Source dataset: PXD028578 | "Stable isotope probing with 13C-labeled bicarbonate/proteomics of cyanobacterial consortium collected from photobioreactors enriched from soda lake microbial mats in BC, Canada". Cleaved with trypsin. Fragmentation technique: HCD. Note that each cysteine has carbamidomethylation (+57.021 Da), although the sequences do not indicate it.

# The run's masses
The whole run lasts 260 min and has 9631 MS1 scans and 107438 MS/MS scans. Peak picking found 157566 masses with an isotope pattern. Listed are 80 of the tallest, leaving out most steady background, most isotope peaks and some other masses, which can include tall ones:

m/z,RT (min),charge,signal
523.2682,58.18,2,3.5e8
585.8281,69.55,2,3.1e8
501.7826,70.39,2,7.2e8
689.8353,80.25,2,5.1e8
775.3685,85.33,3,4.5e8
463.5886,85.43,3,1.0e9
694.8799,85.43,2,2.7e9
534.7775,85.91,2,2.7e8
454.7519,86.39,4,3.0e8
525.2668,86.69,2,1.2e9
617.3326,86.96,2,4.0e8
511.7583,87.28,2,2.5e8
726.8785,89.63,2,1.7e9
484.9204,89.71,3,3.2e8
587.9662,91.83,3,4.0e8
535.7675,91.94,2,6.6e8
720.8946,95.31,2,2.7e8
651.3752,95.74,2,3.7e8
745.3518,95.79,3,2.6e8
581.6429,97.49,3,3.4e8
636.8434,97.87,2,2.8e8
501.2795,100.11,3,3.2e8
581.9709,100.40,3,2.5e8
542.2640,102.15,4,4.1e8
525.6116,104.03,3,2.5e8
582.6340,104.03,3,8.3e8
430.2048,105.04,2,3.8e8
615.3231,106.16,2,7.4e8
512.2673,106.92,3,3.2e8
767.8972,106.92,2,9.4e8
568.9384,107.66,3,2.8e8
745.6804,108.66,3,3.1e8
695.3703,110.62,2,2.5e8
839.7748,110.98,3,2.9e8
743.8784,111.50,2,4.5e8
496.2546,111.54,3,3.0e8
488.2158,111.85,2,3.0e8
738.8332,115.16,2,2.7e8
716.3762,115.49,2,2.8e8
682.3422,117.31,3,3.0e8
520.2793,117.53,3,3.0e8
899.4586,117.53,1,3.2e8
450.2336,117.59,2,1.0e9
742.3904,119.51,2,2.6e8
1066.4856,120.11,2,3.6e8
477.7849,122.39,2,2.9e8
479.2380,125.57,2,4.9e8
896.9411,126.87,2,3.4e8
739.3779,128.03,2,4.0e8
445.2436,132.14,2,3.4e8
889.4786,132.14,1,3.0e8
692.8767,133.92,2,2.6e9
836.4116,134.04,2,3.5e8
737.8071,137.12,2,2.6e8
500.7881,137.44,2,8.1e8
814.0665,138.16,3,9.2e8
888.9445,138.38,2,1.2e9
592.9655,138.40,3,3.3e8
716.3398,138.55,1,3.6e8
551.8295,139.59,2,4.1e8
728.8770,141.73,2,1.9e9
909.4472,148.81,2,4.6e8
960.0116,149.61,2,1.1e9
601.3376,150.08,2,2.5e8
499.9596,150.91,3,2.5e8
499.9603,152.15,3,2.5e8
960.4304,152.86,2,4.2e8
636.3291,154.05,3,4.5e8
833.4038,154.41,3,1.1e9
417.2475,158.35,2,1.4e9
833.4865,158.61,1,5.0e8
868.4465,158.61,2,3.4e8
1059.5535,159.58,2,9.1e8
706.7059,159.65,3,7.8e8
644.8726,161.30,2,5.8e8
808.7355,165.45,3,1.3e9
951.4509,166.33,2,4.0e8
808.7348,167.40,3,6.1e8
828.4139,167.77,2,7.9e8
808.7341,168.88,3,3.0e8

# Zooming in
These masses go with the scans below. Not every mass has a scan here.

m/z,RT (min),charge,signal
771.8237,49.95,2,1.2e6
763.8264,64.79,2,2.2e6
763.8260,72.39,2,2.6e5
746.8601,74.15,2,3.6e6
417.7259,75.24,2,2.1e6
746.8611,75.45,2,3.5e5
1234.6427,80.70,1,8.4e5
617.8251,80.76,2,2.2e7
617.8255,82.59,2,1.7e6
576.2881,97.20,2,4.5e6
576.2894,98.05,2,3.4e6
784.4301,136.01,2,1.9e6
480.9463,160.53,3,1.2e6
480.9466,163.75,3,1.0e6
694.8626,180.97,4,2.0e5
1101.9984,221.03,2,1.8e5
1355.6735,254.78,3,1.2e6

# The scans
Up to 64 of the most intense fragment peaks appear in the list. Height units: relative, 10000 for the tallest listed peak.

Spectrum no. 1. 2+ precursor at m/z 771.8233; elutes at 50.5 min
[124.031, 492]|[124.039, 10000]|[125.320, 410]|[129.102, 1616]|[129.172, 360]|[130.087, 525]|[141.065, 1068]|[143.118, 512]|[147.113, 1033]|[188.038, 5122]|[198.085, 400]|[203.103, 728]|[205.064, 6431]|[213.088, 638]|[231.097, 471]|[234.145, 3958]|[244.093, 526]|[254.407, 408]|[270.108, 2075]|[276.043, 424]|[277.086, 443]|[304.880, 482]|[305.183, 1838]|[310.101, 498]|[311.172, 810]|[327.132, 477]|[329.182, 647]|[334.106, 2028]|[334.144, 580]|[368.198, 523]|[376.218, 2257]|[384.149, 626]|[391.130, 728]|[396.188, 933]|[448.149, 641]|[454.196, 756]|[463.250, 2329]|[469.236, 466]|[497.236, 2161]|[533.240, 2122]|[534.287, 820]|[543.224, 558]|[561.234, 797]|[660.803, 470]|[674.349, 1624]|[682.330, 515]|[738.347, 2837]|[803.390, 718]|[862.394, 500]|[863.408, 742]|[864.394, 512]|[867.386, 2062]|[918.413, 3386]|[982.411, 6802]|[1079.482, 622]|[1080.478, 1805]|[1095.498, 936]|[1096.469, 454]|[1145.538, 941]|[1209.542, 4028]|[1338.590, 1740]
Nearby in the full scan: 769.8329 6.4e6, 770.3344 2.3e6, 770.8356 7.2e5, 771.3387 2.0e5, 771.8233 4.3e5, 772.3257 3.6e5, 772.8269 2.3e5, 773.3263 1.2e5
Leading candidate: GM(ox)EGGIDEGMSSAASK
Est. probability: 99%
Not ruled out: nothing close
Assigned peaks: 147.113 is y1+, 234.145 is y2+, 305.183 is y3+, 376.218 is y4+, 463.250 is y5+, 738.347 is y8+, 867.386 is y9+, 982.411 is y10+, 1095.498 is y11+, 1209.542 is y13+, 1338.590 is y14+, 205.064 is b2+, 334.106 is b3+, 391.130 is b4+, 448.149 is b5+, 561.234 is b6+, 129.102 is y1-H2O+, 130.087 is y1-NH3+, 141.065 is b2-CH4SO+, 270.108 is b3-CH4SO+, 327.132 is b4-CH4SO+, 384.149 is b5-CH4SO+, 497.236 is b6-CH4SO+, 543.224 is b6-H2O+, 533.240 is a6+, 244.093 is internal-EGG, 277.086 is internal-M(ox)E

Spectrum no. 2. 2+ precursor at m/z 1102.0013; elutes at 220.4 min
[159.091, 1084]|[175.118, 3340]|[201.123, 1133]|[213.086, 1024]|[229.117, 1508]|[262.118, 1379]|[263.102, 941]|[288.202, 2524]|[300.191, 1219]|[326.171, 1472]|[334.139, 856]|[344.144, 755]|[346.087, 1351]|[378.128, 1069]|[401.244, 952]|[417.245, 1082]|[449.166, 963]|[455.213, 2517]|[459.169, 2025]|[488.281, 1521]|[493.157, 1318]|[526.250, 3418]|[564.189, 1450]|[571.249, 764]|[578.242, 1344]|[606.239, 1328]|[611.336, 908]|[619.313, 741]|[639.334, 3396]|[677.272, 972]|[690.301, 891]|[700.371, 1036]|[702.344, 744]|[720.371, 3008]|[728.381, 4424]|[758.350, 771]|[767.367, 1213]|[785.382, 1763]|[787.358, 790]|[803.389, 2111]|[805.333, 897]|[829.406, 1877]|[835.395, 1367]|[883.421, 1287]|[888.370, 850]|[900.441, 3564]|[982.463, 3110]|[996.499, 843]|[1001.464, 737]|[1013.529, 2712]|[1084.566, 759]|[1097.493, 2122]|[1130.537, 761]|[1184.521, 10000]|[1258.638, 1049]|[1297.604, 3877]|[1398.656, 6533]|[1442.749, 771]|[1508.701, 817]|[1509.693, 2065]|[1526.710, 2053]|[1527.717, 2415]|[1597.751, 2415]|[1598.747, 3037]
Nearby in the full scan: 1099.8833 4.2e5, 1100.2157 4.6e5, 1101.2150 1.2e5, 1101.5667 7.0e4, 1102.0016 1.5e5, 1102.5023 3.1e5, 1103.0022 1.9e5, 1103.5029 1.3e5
Leading candidate: LDDDFAQTISDFDTMAELR
Est. probability: 99%
Not ruled out: nothing close
Assigned peaks: 175.118 is y1+, 288.202 is y2+, 417.245 is y3+, 488.281 is y4+, 720.371 is y6+, 835.395 is y7+, 982.463 is y8+, 1097.493 is y9+, 1184.521 is y10+, 1297.604 is y11+, 1398.656 is y12+, 1526.710 is y13+, 1597.751 is y14+, 229.117 is b2+, 344.144 is b3+, 459.169 is b4+, 606.239 is b5+, 677.272 is b6+, 805.333 is b7+, 1508.701 is y13-H2O+, 1509.693 is y13-NH3+, 888.370 is b8-H2O+, 201.123 is a2+, 578.242 is a5+, 263.102 is internal-DF, 334.139 is internal-DFA, 346.087 is internal-DDD, 378.128 is internal-DDF, 449.166 is internal-DDFA, 493.157 is internal-DDDF, 1527.717 is y13+ M+1, 1598.747 is y14+ M+1

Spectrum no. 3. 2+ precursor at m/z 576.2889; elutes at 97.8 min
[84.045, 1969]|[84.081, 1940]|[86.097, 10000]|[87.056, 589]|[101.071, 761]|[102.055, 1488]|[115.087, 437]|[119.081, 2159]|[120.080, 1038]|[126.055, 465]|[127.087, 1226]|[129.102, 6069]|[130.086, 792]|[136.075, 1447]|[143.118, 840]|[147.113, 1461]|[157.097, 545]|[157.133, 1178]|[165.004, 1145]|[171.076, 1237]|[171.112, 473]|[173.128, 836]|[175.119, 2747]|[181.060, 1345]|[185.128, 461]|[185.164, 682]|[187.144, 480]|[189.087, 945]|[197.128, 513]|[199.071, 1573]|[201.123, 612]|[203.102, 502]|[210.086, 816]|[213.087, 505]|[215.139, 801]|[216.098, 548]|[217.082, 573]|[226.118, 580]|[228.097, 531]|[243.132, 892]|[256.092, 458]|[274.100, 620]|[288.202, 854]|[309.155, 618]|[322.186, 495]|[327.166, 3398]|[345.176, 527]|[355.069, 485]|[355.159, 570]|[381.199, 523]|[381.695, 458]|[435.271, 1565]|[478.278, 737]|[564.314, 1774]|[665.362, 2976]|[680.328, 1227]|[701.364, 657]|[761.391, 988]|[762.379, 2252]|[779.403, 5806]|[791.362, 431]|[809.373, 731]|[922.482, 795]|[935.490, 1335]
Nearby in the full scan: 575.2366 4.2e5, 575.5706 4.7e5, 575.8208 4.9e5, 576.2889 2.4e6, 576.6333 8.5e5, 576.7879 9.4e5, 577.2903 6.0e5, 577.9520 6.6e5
Leading candidate: ESGVNTEFLR
Est. probability: 99%
Not ruled out: nothing close
Assigned peaks: 175.119 is y1+, 288.202 is y2+, 435.271 is y3+, 564.314 is y4+, 665.362 is y5+, 779.403 is y6+, 935.490 is y8+, 217.082 is b2+, 274.100 is b3+, 761.391 is y6-H2O+, 762.379 is y6-NH3+, 381.199 is y6-H2O++, 381.695 is y6-NH3++, 199.071 is b2-H2O+, 256.092 is b3-H2O+, 355.159 is b4-H2O+, 102.055 is a1+, 189.087 is a2+, 129.102 is internal-GV-CO, 157.097 is internal-GV, 216.098 is internal-NT, 84.045 is Imm-E-H2O, 86.097 is Imm-L/I, 87.056 is Imm-N, 120.080 is Imm-F

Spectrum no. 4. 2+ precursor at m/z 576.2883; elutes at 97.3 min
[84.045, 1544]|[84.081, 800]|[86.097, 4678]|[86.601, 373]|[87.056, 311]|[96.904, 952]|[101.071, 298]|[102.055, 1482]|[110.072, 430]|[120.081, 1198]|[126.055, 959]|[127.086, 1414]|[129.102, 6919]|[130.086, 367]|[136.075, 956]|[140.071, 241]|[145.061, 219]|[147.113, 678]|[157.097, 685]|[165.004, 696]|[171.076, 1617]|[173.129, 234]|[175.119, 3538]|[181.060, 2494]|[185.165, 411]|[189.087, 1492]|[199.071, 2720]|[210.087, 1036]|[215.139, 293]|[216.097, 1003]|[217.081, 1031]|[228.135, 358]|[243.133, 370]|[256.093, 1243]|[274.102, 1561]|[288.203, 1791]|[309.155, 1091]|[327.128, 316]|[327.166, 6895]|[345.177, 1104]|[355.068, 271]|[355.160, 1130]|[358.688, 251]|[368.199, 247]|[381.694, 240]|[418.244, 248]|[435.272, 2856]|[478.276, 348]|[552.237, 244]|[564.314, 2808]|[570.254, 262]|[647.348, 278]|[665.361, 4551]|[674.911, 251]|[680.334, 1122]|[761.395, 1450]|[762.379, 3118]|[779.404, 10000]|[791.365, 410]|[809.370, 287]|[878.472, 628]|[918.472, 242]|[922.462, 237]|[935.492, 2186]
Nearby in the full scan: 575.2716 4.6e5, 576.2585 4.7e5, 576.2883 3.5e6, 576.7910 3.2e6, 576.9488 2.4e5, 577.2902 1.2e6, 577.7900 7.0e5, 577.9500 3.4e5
The same precursor as scan 3. Shared peaks include scan 3's b3+, y1+, y2+, y3+, y4+, y5+, y6+ and y8+.
Leading candidate: ESGVNTEFLR
Est. probability: 99%
Not ruled out: nothing close
Assigned peaks: 175.119 is y1+, 288.203 is y2+, 435.272 is y3+, 564.314 is y4+, 665.361 is y5+, 779.404 is y6+, 878.472 is y7+, 935.492 is y8+, 217.081 is b2+, 274.102 is b3+, 418.244 is y3-NH3+, 647.348 is y5-H2O+, 761.395 is y6-H2O+, 762.379 is y6-NH3+, 381.694 is y6-NH3++, 918.472 is y8-NH3+, 199.071 is b2-H2O+, 256.093 is b3-H2O+, 355.160 is b4-H2O+, 570.254 is b6-H2O+, 102.055 is a1+, 189.087 is a2+, 129.102 is internal-GV-CO, 145.061 is internal-SG, 157.097 is internal-GV, 216.097 is internal-NT, 84.045 is Imm-E-H2O, 86.097 is Imm-L/I, 87.056 is Imm-N, 120.081 is Imm-F

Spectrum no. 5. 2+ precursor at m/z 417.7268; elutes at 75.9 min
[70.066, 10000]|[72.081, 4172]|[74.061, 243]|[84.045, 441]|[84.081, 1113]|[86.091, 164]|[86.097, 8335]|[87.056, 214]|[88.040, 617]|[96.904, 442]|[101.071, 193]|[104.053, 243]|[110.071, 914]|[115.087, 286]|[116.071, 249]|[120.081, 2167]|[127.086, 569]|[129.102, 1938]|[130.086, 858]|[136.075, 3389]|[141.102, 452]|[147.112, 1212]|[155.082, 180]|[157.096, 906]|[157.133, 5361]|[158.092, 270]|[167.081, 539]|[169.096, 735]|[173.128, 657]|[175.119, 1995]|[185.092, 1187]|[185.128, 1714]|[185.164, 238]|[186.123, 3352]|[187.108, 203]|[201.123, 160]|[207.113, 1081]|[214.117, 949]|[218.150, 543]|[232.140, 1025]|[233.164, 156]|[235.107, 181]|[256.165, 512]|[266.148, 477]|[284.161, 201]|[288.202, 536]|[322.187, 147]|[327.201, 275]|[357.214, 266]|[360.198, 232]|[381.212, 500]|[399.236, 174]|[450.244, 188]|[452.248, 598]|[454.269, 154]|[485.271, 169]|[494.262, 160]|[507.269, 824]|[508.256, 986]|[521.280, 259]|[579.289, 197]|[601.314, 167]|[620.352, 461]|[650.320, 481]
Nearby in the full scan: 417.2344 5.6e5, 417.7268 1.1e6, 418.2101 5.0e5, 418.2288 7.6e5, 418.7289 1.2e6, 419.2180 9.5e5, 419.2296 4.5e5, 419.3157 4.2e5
Leading candidate: ALAAFEGR
Est. probability: 99%
Not ruled out: nothing close
Assigned peaks: 175.119 is y1+, 232.140 is y2+, 508.256 is y4+, 579.289 is y5+, 650.320 is y6+, 185.128 is b2+, 256.165 is b3+, 327.201 is b4+, 158.092 is y1-NH3+, 157.133 is a2+, 84.045 is Imm-E-H2O, 86.097 is Imm-L/I, 120.081 is Imm-F

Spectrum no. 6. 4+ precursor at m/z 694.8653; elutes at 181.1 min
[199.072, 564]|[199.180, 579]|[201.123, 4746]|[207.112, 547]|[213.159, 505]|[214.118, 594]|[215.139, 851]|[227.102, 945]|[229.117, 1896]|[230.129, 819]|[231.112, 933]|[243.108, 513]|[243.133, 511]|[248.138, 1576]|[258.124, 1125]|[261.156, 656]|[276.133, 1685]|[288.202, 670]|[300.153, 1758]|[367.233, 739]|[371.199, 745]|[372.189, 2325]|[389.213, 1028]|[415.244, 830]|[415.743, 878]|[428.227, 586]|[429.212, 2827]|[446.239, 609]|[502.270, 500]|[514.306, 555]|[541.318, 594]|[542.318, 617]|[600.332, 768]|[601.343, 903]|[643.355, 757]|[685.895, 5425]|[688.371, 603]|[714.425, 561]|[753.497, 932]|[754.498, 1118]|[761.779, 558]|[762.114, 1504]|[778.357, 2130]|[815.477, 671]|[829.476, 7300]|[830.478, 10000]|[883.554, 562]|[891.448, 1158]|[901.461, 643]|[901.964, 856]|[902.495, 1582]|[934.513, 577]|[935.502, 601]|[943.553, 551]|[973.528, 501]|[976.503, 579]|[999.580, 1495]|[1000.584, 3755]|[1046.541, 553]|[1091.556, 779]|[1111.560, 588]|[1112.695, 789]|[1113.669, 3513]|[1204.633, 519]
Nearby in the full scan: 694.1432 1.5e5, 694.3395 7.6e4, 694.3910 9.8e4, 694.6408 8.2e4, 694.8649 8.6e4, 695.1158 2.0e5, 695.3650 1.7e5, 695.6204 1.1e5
Leading candidate: unknown

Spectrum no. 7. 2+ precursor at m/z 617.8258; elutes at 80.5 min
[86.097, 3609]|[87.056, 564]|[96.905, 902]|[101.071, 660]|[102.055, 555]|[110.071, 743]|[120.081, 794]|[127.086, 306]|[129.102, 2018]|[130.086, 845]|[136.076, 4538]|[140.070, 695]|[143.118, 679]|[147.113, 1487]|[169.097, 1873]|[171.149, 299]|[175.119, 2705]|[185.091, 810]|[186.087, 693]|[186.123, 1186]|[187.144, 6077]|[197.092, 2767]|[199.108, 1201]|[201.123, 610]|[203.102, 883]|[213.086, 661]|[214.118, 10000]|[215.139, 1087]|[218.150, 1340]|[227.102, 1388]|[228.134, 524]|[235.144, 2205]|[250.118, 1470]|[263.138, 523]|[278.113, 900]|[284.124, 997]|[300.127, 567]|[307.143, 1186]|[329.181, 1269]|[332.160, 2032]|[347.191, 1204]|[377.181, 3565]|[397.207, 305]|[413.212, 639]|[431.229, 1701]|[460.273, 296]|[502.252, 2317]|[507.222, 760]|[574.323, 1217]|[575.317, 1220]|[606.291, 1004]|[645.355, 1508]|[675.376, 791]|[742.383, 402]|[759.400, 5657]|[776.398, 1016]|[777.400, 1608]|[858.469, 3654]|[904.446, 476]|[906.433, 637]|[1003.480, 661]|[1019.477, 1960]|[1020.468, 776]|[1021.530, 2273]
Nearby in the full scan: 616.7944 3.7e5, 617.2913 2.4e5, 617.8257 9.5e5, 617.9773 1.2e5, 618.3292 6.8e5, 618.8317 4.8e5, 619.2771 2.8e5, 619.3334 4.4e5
Leading candidate: VNYVNANIEAK
Est. probability: 99%
Not ruled out: nothing close
Assigned peaks: 147.113 is y1+, 218.150 is y2+, 347.191 is y3+, 460.273 is y4+, 574.323 is y5+, 645.355 is y6+, 759.400 is y7+, 858.469 is y8+, 1021.530 is y9+, 214.118 is b2+, 377.181 is b3+, 129.102 is y1-H2O+, 130.086 is y1-NH3+, 201.123 is y2-NH3+, 329.181 is y3-H2O+, 197.092 is b2-NH3+, 186.123 is a2+, 186.087 is internal-NA, 228.134 is internal-NI, 235.144 is internal-YV-CO, 250.118 is internal-NY-CO, 263.138 is internal-YV, 278.113 is internal-NY, 413.212 is internal-NANI, 86.097 is Imm-L/I, 87.056 is Imm-N, 102.055 is Imm-E, 136.076 is Imm-Y

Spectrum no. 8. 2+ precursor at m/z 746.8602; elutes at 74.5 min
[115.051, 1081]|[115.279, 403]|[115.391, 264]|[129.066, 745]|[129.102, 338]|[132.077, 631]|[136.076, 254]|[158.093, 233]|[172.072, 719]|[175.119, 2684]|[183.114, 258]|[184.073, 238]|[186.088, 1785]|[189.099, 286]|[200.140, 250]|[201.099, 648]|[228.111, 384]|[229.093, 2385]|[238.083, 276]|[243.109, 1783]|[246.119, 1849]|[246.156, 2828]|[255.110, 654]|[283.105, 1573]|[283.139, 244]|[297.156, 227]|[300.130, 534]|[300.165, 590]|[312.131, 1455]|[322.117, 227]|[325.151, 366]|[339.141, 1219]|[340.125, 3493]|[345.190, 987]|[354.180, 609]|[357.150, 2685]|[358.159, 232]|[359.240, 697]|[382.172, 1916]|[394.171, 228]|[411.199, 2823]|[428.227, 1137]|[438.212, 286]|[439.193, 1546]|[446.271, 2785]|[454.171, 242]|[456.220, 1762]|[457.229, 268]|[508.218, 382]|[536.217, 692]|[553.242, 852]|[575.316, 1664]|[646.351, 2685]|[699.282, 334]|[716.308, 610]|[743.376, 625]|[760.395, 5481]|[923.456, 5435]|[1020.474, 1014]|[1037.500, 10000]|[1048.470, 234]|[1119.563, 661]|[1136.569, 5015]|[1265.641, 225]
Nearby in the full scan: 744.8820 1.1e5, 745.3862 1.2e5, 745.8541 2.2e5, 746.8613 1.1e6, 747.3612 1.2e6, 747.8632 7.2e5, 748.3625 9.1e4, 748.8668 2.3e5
Leading candidate: GGGGQVNYNAESIAR
Est. probability: 99%
Not ruled out: nothing close
Assigned peaks: 175.119 is y1+, 246.156 is y2+, 359.240 is y3+, 446.271 is y4+, 575.316 is y5+, 646.351 is y6+, 760.395 is y7+, 923.456 is y8+, 1037.500 is y9+, 1136.569 is y10+, 115.051 is b2+, 172.072 is b3+, 229.093 is b4+, 357.150 is b5+, 456.220 is b6+, 158.093 is y1-NH3+, 1020.474 is y9-NH3+, 339.141 is b5-H2O+, 340.125 is b5-NH3+, 438.212 is b6-H2O+, 439.193 is b6-NH3+, 553.242 is b7-NH3+, 201.099 is a4+, 428.227 is a6+, 186.088 is internal-GQ, 243.109 is internal-GGQ, 300.130 is internal-GGGQ, 136.076 is Imm-Y

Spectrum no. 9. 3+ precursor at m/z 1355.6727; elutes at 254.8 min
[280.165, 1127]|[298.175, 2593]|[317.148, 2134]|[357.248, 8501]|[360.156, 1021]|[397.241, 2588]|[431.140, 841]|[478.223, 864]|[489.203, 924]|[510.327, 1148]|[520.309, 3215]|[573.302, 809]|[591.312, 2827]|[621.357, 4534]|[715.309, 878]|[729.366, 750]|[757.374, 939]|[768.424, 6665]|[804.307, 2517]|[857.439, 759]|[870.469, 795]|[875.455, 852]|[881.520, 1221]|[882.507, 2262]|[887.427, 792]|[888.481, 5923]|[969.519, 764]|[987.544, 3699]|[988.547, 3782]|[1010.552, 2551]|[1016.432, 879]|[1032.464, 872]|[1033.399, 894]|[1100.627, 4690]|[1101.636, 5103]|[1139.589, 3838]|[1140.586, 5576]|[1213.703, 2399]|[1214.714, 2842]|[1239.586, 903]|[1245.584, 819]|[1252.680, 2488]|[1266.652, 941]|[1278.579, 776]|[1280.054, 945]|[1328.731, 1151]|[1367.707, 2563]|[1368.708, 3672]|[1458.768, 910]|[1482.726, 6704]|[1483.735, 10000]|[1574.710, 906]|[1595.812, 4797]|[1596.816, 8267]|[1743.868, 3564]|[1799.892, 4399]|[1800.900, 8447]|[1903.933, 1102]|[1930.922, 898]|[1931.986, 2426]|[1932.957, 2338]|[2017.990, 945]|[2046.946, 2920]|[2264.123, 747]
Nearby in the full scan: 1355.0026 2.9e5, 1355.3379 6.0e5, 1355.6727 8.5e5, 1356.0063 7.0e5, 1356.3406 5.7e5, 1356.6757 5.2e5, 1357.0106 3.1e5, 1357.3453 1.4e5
Leading candidate: LKDFAP(ox)SIVILDEADEMLDMGFLDDIEEIFTYLPK as its M+3 isotope
Est. probability: 99%
Not ruled out: nothing close
Assigned peaks: 357.248 is y3+, 520.309 is y4+, 621.357 is y5+, 768.424 is y6+, 881.520 is y7+, 1010.552 is y8+, 1139.589 is y9+, 1252.680 is y10+, 1367.707 is y11+, 1482.726 is y12+, 1595.812 is y13+, 1799.892 is y15+, 1930.922 is y16+, 888.481 is b8+, 987.544 is b9+, 1100.627 is b10+, 1213.703 is b11+, 1328.731 is b12+, 1903.933 is b17+, 757.374 is b7-H2O+, 870.469 is b8-H2O+, 969.519 is b9-H2O+, 360.156 is internal-MLD, 431.140 is internal-DEAD, 988.547 is b9+ M+1, 1101.636 is b10+ M+1, 1140.586 is y9+ M+1, 1214.714 is b11+ M+1, 1368.708 is y11+ M+1, 1483.735 is y12+ M+1, 1596.816 is y13+ M+1, 1800.900 is y15+ M+1

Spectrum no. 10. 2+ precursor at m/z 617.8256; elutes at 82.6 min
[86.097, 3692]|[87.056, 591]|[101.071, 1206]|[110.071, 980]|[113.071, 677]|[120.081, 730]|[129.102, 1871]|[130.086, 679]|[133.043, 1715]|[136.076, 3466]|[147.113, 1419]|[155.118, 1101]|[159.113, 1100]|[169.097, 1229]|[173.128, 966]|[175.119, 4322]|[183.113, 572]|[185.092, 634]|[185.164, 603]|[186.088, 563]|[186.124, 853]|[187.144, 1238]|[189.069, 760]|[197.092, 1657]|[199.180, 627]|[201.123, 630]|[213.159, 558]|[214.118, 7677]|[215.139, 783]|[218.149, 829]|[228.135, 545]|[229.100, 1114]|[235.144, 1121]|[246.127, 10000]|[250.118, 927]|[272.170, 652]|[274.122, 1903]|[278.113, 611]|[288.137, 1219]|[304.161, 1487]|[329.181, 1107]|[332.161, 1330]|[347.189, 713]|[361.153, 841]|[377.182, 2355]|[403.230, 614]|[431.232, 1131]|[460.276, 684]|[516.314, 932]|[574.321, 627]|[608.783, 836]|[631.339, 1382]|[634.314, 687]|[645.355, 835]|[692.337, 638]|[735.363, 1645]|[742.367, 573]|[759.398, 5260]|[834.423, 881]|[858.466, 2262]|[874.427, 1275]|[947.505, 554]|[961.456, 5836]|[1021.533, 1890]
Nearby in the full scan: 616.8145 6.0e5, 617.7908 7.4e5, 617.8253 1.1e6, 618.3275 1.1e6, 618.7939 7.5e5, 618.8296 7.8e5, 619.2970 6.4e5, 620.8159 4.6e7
Same precursor as scan 7, but 2 min later. The peaks in common include scan 7's y2+, y3+, y4+, y5+, y6+, y7+, y8+ and y9+.
Leading candidate: VNYVNANIEAK
Est. probability: 99%
Not ruled out: nothing close
Assigned peaks: 147.113 is y1+, 218.149 is y2+, 347.189 is y3+, 460.276 is y4+, 574.321 is y5+, 645.355 is y6+, 759.398 is y7+, 858.466 is y8+, 1021.533 is y9+, 214.118 is b2+, 377.182 is b3+, 129.102 is y1-H2O+, 130.086 is y1-NH3+, 201.123 is y2-NH3+, 329.181 is y3-H2O+, 742.367 is y7-NH3+, 197.092 is b2-NH3+, 186.124 is a2+, 86.097 is Imm-L/I, 87.056 is Imm-N, 136.076 is Imm-Y

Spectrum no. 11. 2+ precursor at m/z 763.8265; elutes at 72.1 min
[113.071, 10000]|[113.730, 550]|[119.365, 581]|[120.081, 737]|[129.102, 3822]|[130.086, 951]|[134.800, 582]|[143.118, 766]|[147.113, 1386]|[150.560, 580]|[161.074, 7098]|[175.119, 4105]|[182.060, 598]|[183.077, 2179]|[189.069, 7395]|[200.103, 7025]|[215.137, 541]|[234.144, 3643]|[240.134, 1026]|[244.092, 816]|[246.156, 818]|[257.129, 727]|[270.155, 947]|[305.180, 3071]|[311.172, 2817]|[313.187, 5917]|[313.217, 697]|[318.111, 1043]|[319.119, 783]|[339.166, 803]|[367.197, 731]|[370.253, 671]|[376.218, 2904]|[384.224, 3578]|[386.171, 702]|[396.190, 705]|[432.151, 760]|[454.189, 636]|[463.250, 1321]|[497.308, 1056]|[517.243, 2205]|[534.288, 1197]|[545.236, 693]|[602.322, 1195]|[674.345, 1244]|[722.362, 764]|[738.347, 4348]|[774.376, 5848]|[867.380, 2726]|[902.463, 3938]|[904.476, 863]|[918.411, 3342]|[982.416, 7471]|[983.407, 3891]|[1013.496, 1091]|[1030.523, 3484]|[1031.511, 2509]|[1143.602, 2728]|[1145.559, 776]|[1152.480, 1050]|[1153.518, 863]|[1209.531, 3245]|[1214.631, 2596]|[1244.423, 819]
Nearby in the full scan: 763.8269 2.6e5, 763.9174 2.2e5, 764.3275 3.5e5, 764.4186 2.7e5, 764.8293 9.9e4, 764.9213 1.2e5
Relative to scan 1, the neutral mass is about 15.99 Da lighter. The peaks in common include scan 1's y2+, y3+, y4+, y5+, y8+, y9+, y10+ and y13+. Shifted by that mass: scan 1's b2+ to 189.069, b3+ to 318.111, b5+ to 432.151, b6+ to 545.236.
Leading candidate: GMEGGIDEGMSSAASK
Est. probability: 99%
Not ruled out: nothing close
Assigned peaks: 147.113 is y1+, 234.144 is y2+, 305.180 is y3+, 376.218 is y4+, 463.250 is y5+, 738.347 is y8+, 867.380 is y9+, 982.416 is y10+, 1209.531 is y13+, 189.069 is b2+, 318.111 is b3+, 432.151 is b5+, 545.236 is b6+, 129.102 is y1-H2O+, 130.086 is y1-NH3+, 161.074 is a2+, 517.243 is a6+, 244.092 is internal-EGG

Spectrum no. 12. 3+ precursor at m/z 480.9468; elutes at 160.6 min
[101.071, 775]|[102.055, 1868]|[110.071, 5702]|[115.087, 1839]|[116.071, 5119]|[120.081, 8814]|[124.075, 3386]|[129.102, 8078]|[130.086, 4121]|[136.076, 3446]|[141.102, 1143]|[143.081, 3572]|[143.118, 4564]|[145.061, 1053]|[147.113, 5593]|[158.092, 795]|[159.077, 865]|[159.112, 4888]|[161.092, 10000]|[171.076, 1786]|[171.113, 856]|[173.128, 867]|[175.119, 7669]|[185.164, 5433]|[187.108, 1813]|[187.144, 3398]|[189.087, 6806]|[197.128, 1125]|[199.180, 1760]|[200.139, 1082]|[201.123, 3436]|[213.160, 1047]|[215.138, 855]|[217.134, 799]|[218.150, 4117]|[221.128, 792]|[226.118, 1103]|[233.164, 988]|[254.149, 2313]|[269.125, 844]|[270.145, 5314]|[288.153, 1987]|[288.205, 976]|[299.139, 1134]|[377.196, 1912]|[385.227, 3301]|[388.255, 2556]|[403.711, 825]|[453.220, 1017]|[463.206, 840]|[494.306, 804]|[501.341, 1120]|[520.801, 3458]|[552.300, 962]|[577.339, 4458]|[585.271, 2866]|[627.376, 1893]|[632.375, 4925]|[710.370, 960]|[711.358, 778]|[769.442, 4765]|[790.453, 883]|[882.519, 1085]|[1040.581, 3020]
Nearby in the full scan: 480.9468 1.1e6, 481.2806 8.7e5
Leading candidate: TSVLGTLHMLGLAK
Est. probability: 99%
Not ruled out: nothing close
Assigned peaks: 147.113 is y1+, 218.150 is y2+, 388.255 is y4+, 501.341 is y5+, 632.375 is y6+, 769.442 is y7+, 385.227 is y7++, 882.519 is y8+, 1040.581 is y10+, 520.801 is y10++, 577.339 is y11++, 189.087 is b2+, 288.153 is b3+, 129.102 is y1-H2O+, 130.086 is y1-NH3+, 200.139 is y2-H2O+, 201.123 is y2-NH3+, 171.076 is b2-H2O+, 270.145 is b3-H2O+, 161.092 is a2+, 143.118 is internal-LG-CO, 159.077 is internal-GT, 159.112 is internal-SV-CO, 171.113 is internal-LG, 185.164 is internal-VL-CO, 187.108 is internal-SV, 187.144 is internal-TL-CO, 197.128 is internal-TL-H2O, 213.160 is internal-VL, 215.138 is internal-TL, 110.071 is Imm-H

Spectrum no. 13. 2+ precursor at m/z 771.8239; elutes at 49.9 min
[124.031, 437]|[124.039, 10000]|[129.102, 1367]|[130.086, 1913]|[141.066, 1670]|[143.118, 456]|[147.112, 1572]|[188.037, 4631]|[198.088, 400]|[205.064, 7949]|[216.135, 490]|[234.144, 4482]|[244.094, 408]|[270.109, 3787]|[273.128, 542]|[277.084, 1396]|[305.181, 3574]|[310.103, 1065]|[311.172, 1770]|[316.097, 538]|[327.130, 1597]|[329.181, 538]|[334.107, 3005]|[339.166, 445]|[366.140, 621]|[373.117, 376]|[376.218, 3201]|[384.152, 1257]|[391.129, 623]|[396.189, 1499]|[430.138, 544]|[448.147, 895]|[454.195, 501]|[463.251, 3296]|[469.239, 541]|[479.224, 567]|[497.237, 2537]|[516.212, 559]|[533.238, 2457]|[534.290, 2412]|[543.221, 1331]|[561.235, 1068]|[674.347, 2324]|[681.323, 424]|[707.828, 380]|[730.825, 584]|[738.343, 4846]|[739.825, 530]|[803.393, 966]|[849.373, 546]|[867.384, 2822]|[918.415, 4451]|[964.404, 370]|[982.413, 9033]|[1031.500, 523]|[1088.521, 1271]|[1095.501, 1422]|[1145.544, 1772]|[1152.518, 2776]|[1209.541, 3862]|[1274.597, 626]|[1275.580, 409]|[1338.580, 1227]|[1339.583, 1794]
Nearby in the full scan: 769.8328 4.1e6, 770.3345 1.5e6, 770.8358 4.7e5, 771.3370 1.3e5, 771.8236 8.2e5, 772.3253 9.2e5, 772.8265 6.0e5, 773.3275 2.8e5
The same precursor as scan 1. The peaks in common include that scan's y4+, y5+, y8+, y9+, y10+, y11+, y13+ and y14+.
Leading candidate: GM(ox)EGGIDEGMSSAASK
Est. probability: 99%
Not ruled out: nothing close
Assigned peaks: 147.112 is y1+, 234.144 is y2+, 305.181 is y3+, 376.218 is y4+, 463.251 is y5+, 681.323 is y7+, 738.343 is y8+, 867.384 is y9+, 982.413 is y10+, 1095.501 is y11+, 1152.518 is y12+, 1209.541 is y13+, 1338.580 is y14+, 205.064 is b2+, 334.107 is b3+, 391.129 is b4+, 448.147 is b5+, 561.235 is b6+, 129.102 is y1-H2O+, 130.086 is y1-NH3+, 216.135 is y2-H2O+, 849.373 is y9-H2O+, 964.404 is y10-H2O+, 141.066 is b2-CH4SO+, 270.109 is b3-CH4SO+, 316.097 is b3-H2O+, 327.130 is b4-CH4SO+, 373.117 is b4-H2O+, 384.152 is b5-CH4SO+, 430.138 is b5-H2O+, 497.237 is b6-CH4SO+, 543.221 is b6-H2O+, 533.238 is a6+, 739.825 is precursor-CH4SO++, 244.094 is internal-EGG, 277.084 is internal-M(ox)E, 1339.583 is y14+ M+1

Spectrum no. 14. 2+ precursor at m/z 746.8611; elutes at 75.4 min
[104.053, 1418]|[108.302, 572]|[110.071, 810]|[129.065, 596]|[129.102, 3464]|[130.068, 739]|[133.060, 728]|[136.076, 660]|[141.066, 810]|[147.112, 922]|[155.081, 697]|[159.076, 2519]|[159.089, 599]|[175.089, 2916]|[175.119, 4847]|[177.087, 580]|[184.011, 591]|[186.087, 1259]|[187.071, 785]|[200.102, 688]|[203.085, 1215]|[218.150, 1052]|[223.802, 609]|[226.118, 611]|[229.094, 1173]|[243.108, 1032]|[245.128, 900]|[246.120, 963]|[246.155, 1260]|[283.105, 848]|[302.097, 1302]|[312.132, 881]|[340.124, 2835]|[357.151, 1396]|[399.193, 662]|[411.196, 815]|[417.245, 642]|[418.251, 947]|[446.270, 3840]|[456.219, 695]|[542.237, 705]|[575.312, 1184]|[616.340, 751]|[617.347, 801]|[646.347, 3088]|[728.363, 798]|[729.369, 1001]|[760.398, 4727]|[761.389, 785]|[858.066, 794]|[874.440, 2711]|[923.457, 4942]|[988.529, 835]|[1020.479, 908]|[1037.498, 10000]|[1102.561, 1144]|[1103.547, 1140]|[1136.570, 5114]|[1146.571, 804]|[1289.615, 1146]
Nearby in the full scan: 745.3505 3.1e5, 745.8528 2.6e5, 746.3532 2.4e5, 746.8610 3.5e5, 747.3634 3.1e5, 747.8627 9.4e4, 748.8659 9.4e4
Same precursor as scan 8. Recurring here: scan 8's y2+, y4+, y5+, y6+, y7+, y8+, y9+ and y10+.
Leading candidate: GGGGQVNYNAESIAR
Est. probability: 99%
Not ruled out: nothing close
Assigned peaks: 175.119 is y1+, 246.155 is y2+, 446.270 is y4+, 575.312 is y5+, 646.347 is y6+, 760.398 is y7+, 923.457 is y8+, 1037.498 is y9+, 1136.570 is y10+, 229.094 is b4+, 357.151 is b5+, 456.219 is b6+, 1020.479 is y9-NH3+, 340.124 is b5-NH3+, 186.087 is internal-GQ, 243.108 is internal-GGQ, 136.076 is Imm-Y

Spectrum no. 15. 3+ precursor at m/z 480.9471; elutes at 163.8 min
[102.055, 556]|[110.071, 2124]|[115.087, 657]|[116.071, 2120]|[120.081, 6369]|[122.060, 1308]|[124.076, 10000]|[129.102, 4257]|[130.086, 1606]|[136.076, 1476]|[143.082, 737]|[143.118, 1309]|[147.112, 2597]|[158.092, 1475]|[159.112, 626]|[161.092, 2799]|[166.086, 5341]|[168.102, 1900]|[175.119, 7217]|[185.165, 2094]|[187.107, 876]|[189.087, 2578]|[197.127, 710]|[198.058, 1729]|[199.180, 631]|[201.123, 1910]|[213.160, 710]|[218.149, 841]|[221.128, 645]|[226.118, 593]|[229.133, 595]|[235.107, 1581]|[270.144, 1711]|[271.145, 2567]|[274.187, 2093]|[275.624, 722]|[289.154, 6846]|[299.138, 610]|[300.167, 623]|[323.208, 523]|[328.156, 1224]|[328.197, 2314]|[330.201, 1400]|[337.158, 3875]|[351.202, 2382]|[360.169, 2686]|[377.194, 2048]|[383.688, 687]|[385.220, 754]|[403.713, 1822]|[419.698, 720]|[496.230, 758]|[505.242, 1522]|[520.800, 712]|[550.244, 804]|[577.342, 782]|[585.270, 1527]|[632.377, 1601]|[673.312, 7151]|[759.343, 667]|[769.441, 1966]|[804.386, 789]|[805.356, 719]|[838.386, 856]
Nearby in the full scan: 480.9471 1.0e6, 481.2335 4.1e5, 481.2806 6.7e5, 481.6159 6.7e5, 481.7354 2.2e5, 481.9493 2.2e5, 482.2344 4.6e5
The same precursor as scan 12, but 3 min later. Recurring here: that scan's b2+, y1+, y2+, y6+, y7+, y7++, y10++ and y11++.
Leading candidate: TSVLGTLHMLGLAK
Est. probability: 99%
Not ruled out: nothing close
Assigned peaks: 147.112 is y1+, 218.149 is y2+, 632.377 is y6+, 769.441 is y7+, 385.220 is y7++, 520.800 is y10++, 577.342 is y11++, 189.087 is b2+, 129.102 is y1-H2O+, 130.086 is y1-NH3+, 201.123 is y2-NH3+, 270.144 is b3-H2O+, 161.092 is a2+, 110.071 is Imm-H

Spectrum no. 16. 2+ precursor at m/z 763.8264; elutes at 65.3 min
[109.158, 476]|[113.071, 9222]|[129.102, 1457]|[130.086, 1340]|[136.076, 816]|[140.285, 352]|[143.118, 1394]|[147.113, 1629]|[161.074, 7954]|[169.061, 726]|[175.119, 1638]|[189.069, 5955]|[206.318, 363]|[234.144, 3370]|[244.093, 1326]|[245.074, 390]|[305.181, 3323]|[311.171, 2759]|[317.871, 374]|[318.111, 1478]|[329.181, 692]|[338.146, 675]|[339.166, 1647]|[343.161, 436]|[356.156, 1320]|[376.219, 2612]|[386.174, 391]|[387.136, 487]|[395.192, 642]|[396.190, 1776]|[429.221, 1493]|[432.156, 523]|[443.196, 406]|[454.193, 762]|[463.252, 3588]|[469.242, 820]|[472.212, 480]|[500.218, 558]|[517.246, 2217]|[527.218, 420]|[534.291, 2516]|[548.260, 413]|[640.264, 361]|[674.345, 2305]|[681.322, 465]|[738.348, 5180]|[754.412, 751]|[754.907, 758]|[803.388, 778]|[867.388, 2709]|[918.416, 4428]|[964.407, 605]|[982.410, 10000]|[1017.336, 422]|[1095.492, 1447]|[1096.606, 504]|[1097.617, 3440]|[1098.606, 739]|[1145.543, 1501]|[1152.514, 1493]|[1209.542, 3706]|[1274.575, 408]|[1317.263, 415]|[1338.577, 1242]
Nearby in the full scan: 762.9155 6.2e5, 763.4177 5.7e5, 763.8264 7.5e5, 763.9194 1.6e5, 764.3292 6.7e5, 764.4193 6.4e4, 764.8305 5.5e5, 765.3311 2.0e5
Same precursor as scan 11, but 7 min earlier. The peaks in common include scan 11's y2+, y3+, y4+, y5+, y8+, y9+, y10+ and y13+.
Leading candidate: GMEGGIDEGMSSAASK
Est. probability: 99%
Not ruled out: nothing close
Assigned peaks: 147.113 is y1+, 234.144 is y2+, 305.181 is y3+, 376.219 is y4+, 463.252 is y5+, 681.322 is y7+, 738.348 is y8+, 867.388 is y9+, 982.410 is y10+, 1095.492 is y11+, 1152.514 is y12+, 1209.542 is y13+, 1338.577 is y14+, 189.069 is b2+, 318.111 is b3+, 432.156 is b5+, 129.102 is y1-H2O+, 130.086 is y1-NH3+, 964.407 is y10-H2O+, 161.074 is a2+, 244.093 is internal-EGG, 343.161 is internal-GGID

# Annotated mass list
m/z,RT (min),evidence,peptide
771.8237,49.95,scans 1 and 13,GM(ox)EGGIDEGMSSAASK
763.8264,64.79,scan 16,GMEGGIDEGMSSAASK
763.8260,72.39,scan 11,GMEGGIDEGMSSAASK
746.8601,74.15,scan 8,GGGGQVNYNAESIAR
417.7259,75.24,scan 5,ALAAFEGR
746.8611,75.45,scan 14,GGGGQVNYNAESIAR
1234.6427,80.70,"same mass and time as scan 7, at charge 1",VNYVNANIEAK
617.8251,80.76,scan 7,VNYVNANIEAK
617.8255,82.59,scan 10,VNYVNANIEAK
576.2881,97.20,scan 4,ESGVNTEFLR
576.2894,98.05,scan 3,ESGVNTEFLR
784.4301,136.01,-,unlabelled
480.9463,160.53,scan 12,TSVLGTLHMLGLAK
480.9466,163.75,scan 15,TSVLGTLHMLGLAK
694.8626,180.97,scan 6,unlabelled
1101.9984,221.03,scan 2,LDDDFAQTISDFDTMAELR
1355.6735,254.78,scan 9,LKDFAP(ox)SIVILDEADEMLDMGFLDDIEEIFTYLPK as its M+3 isotope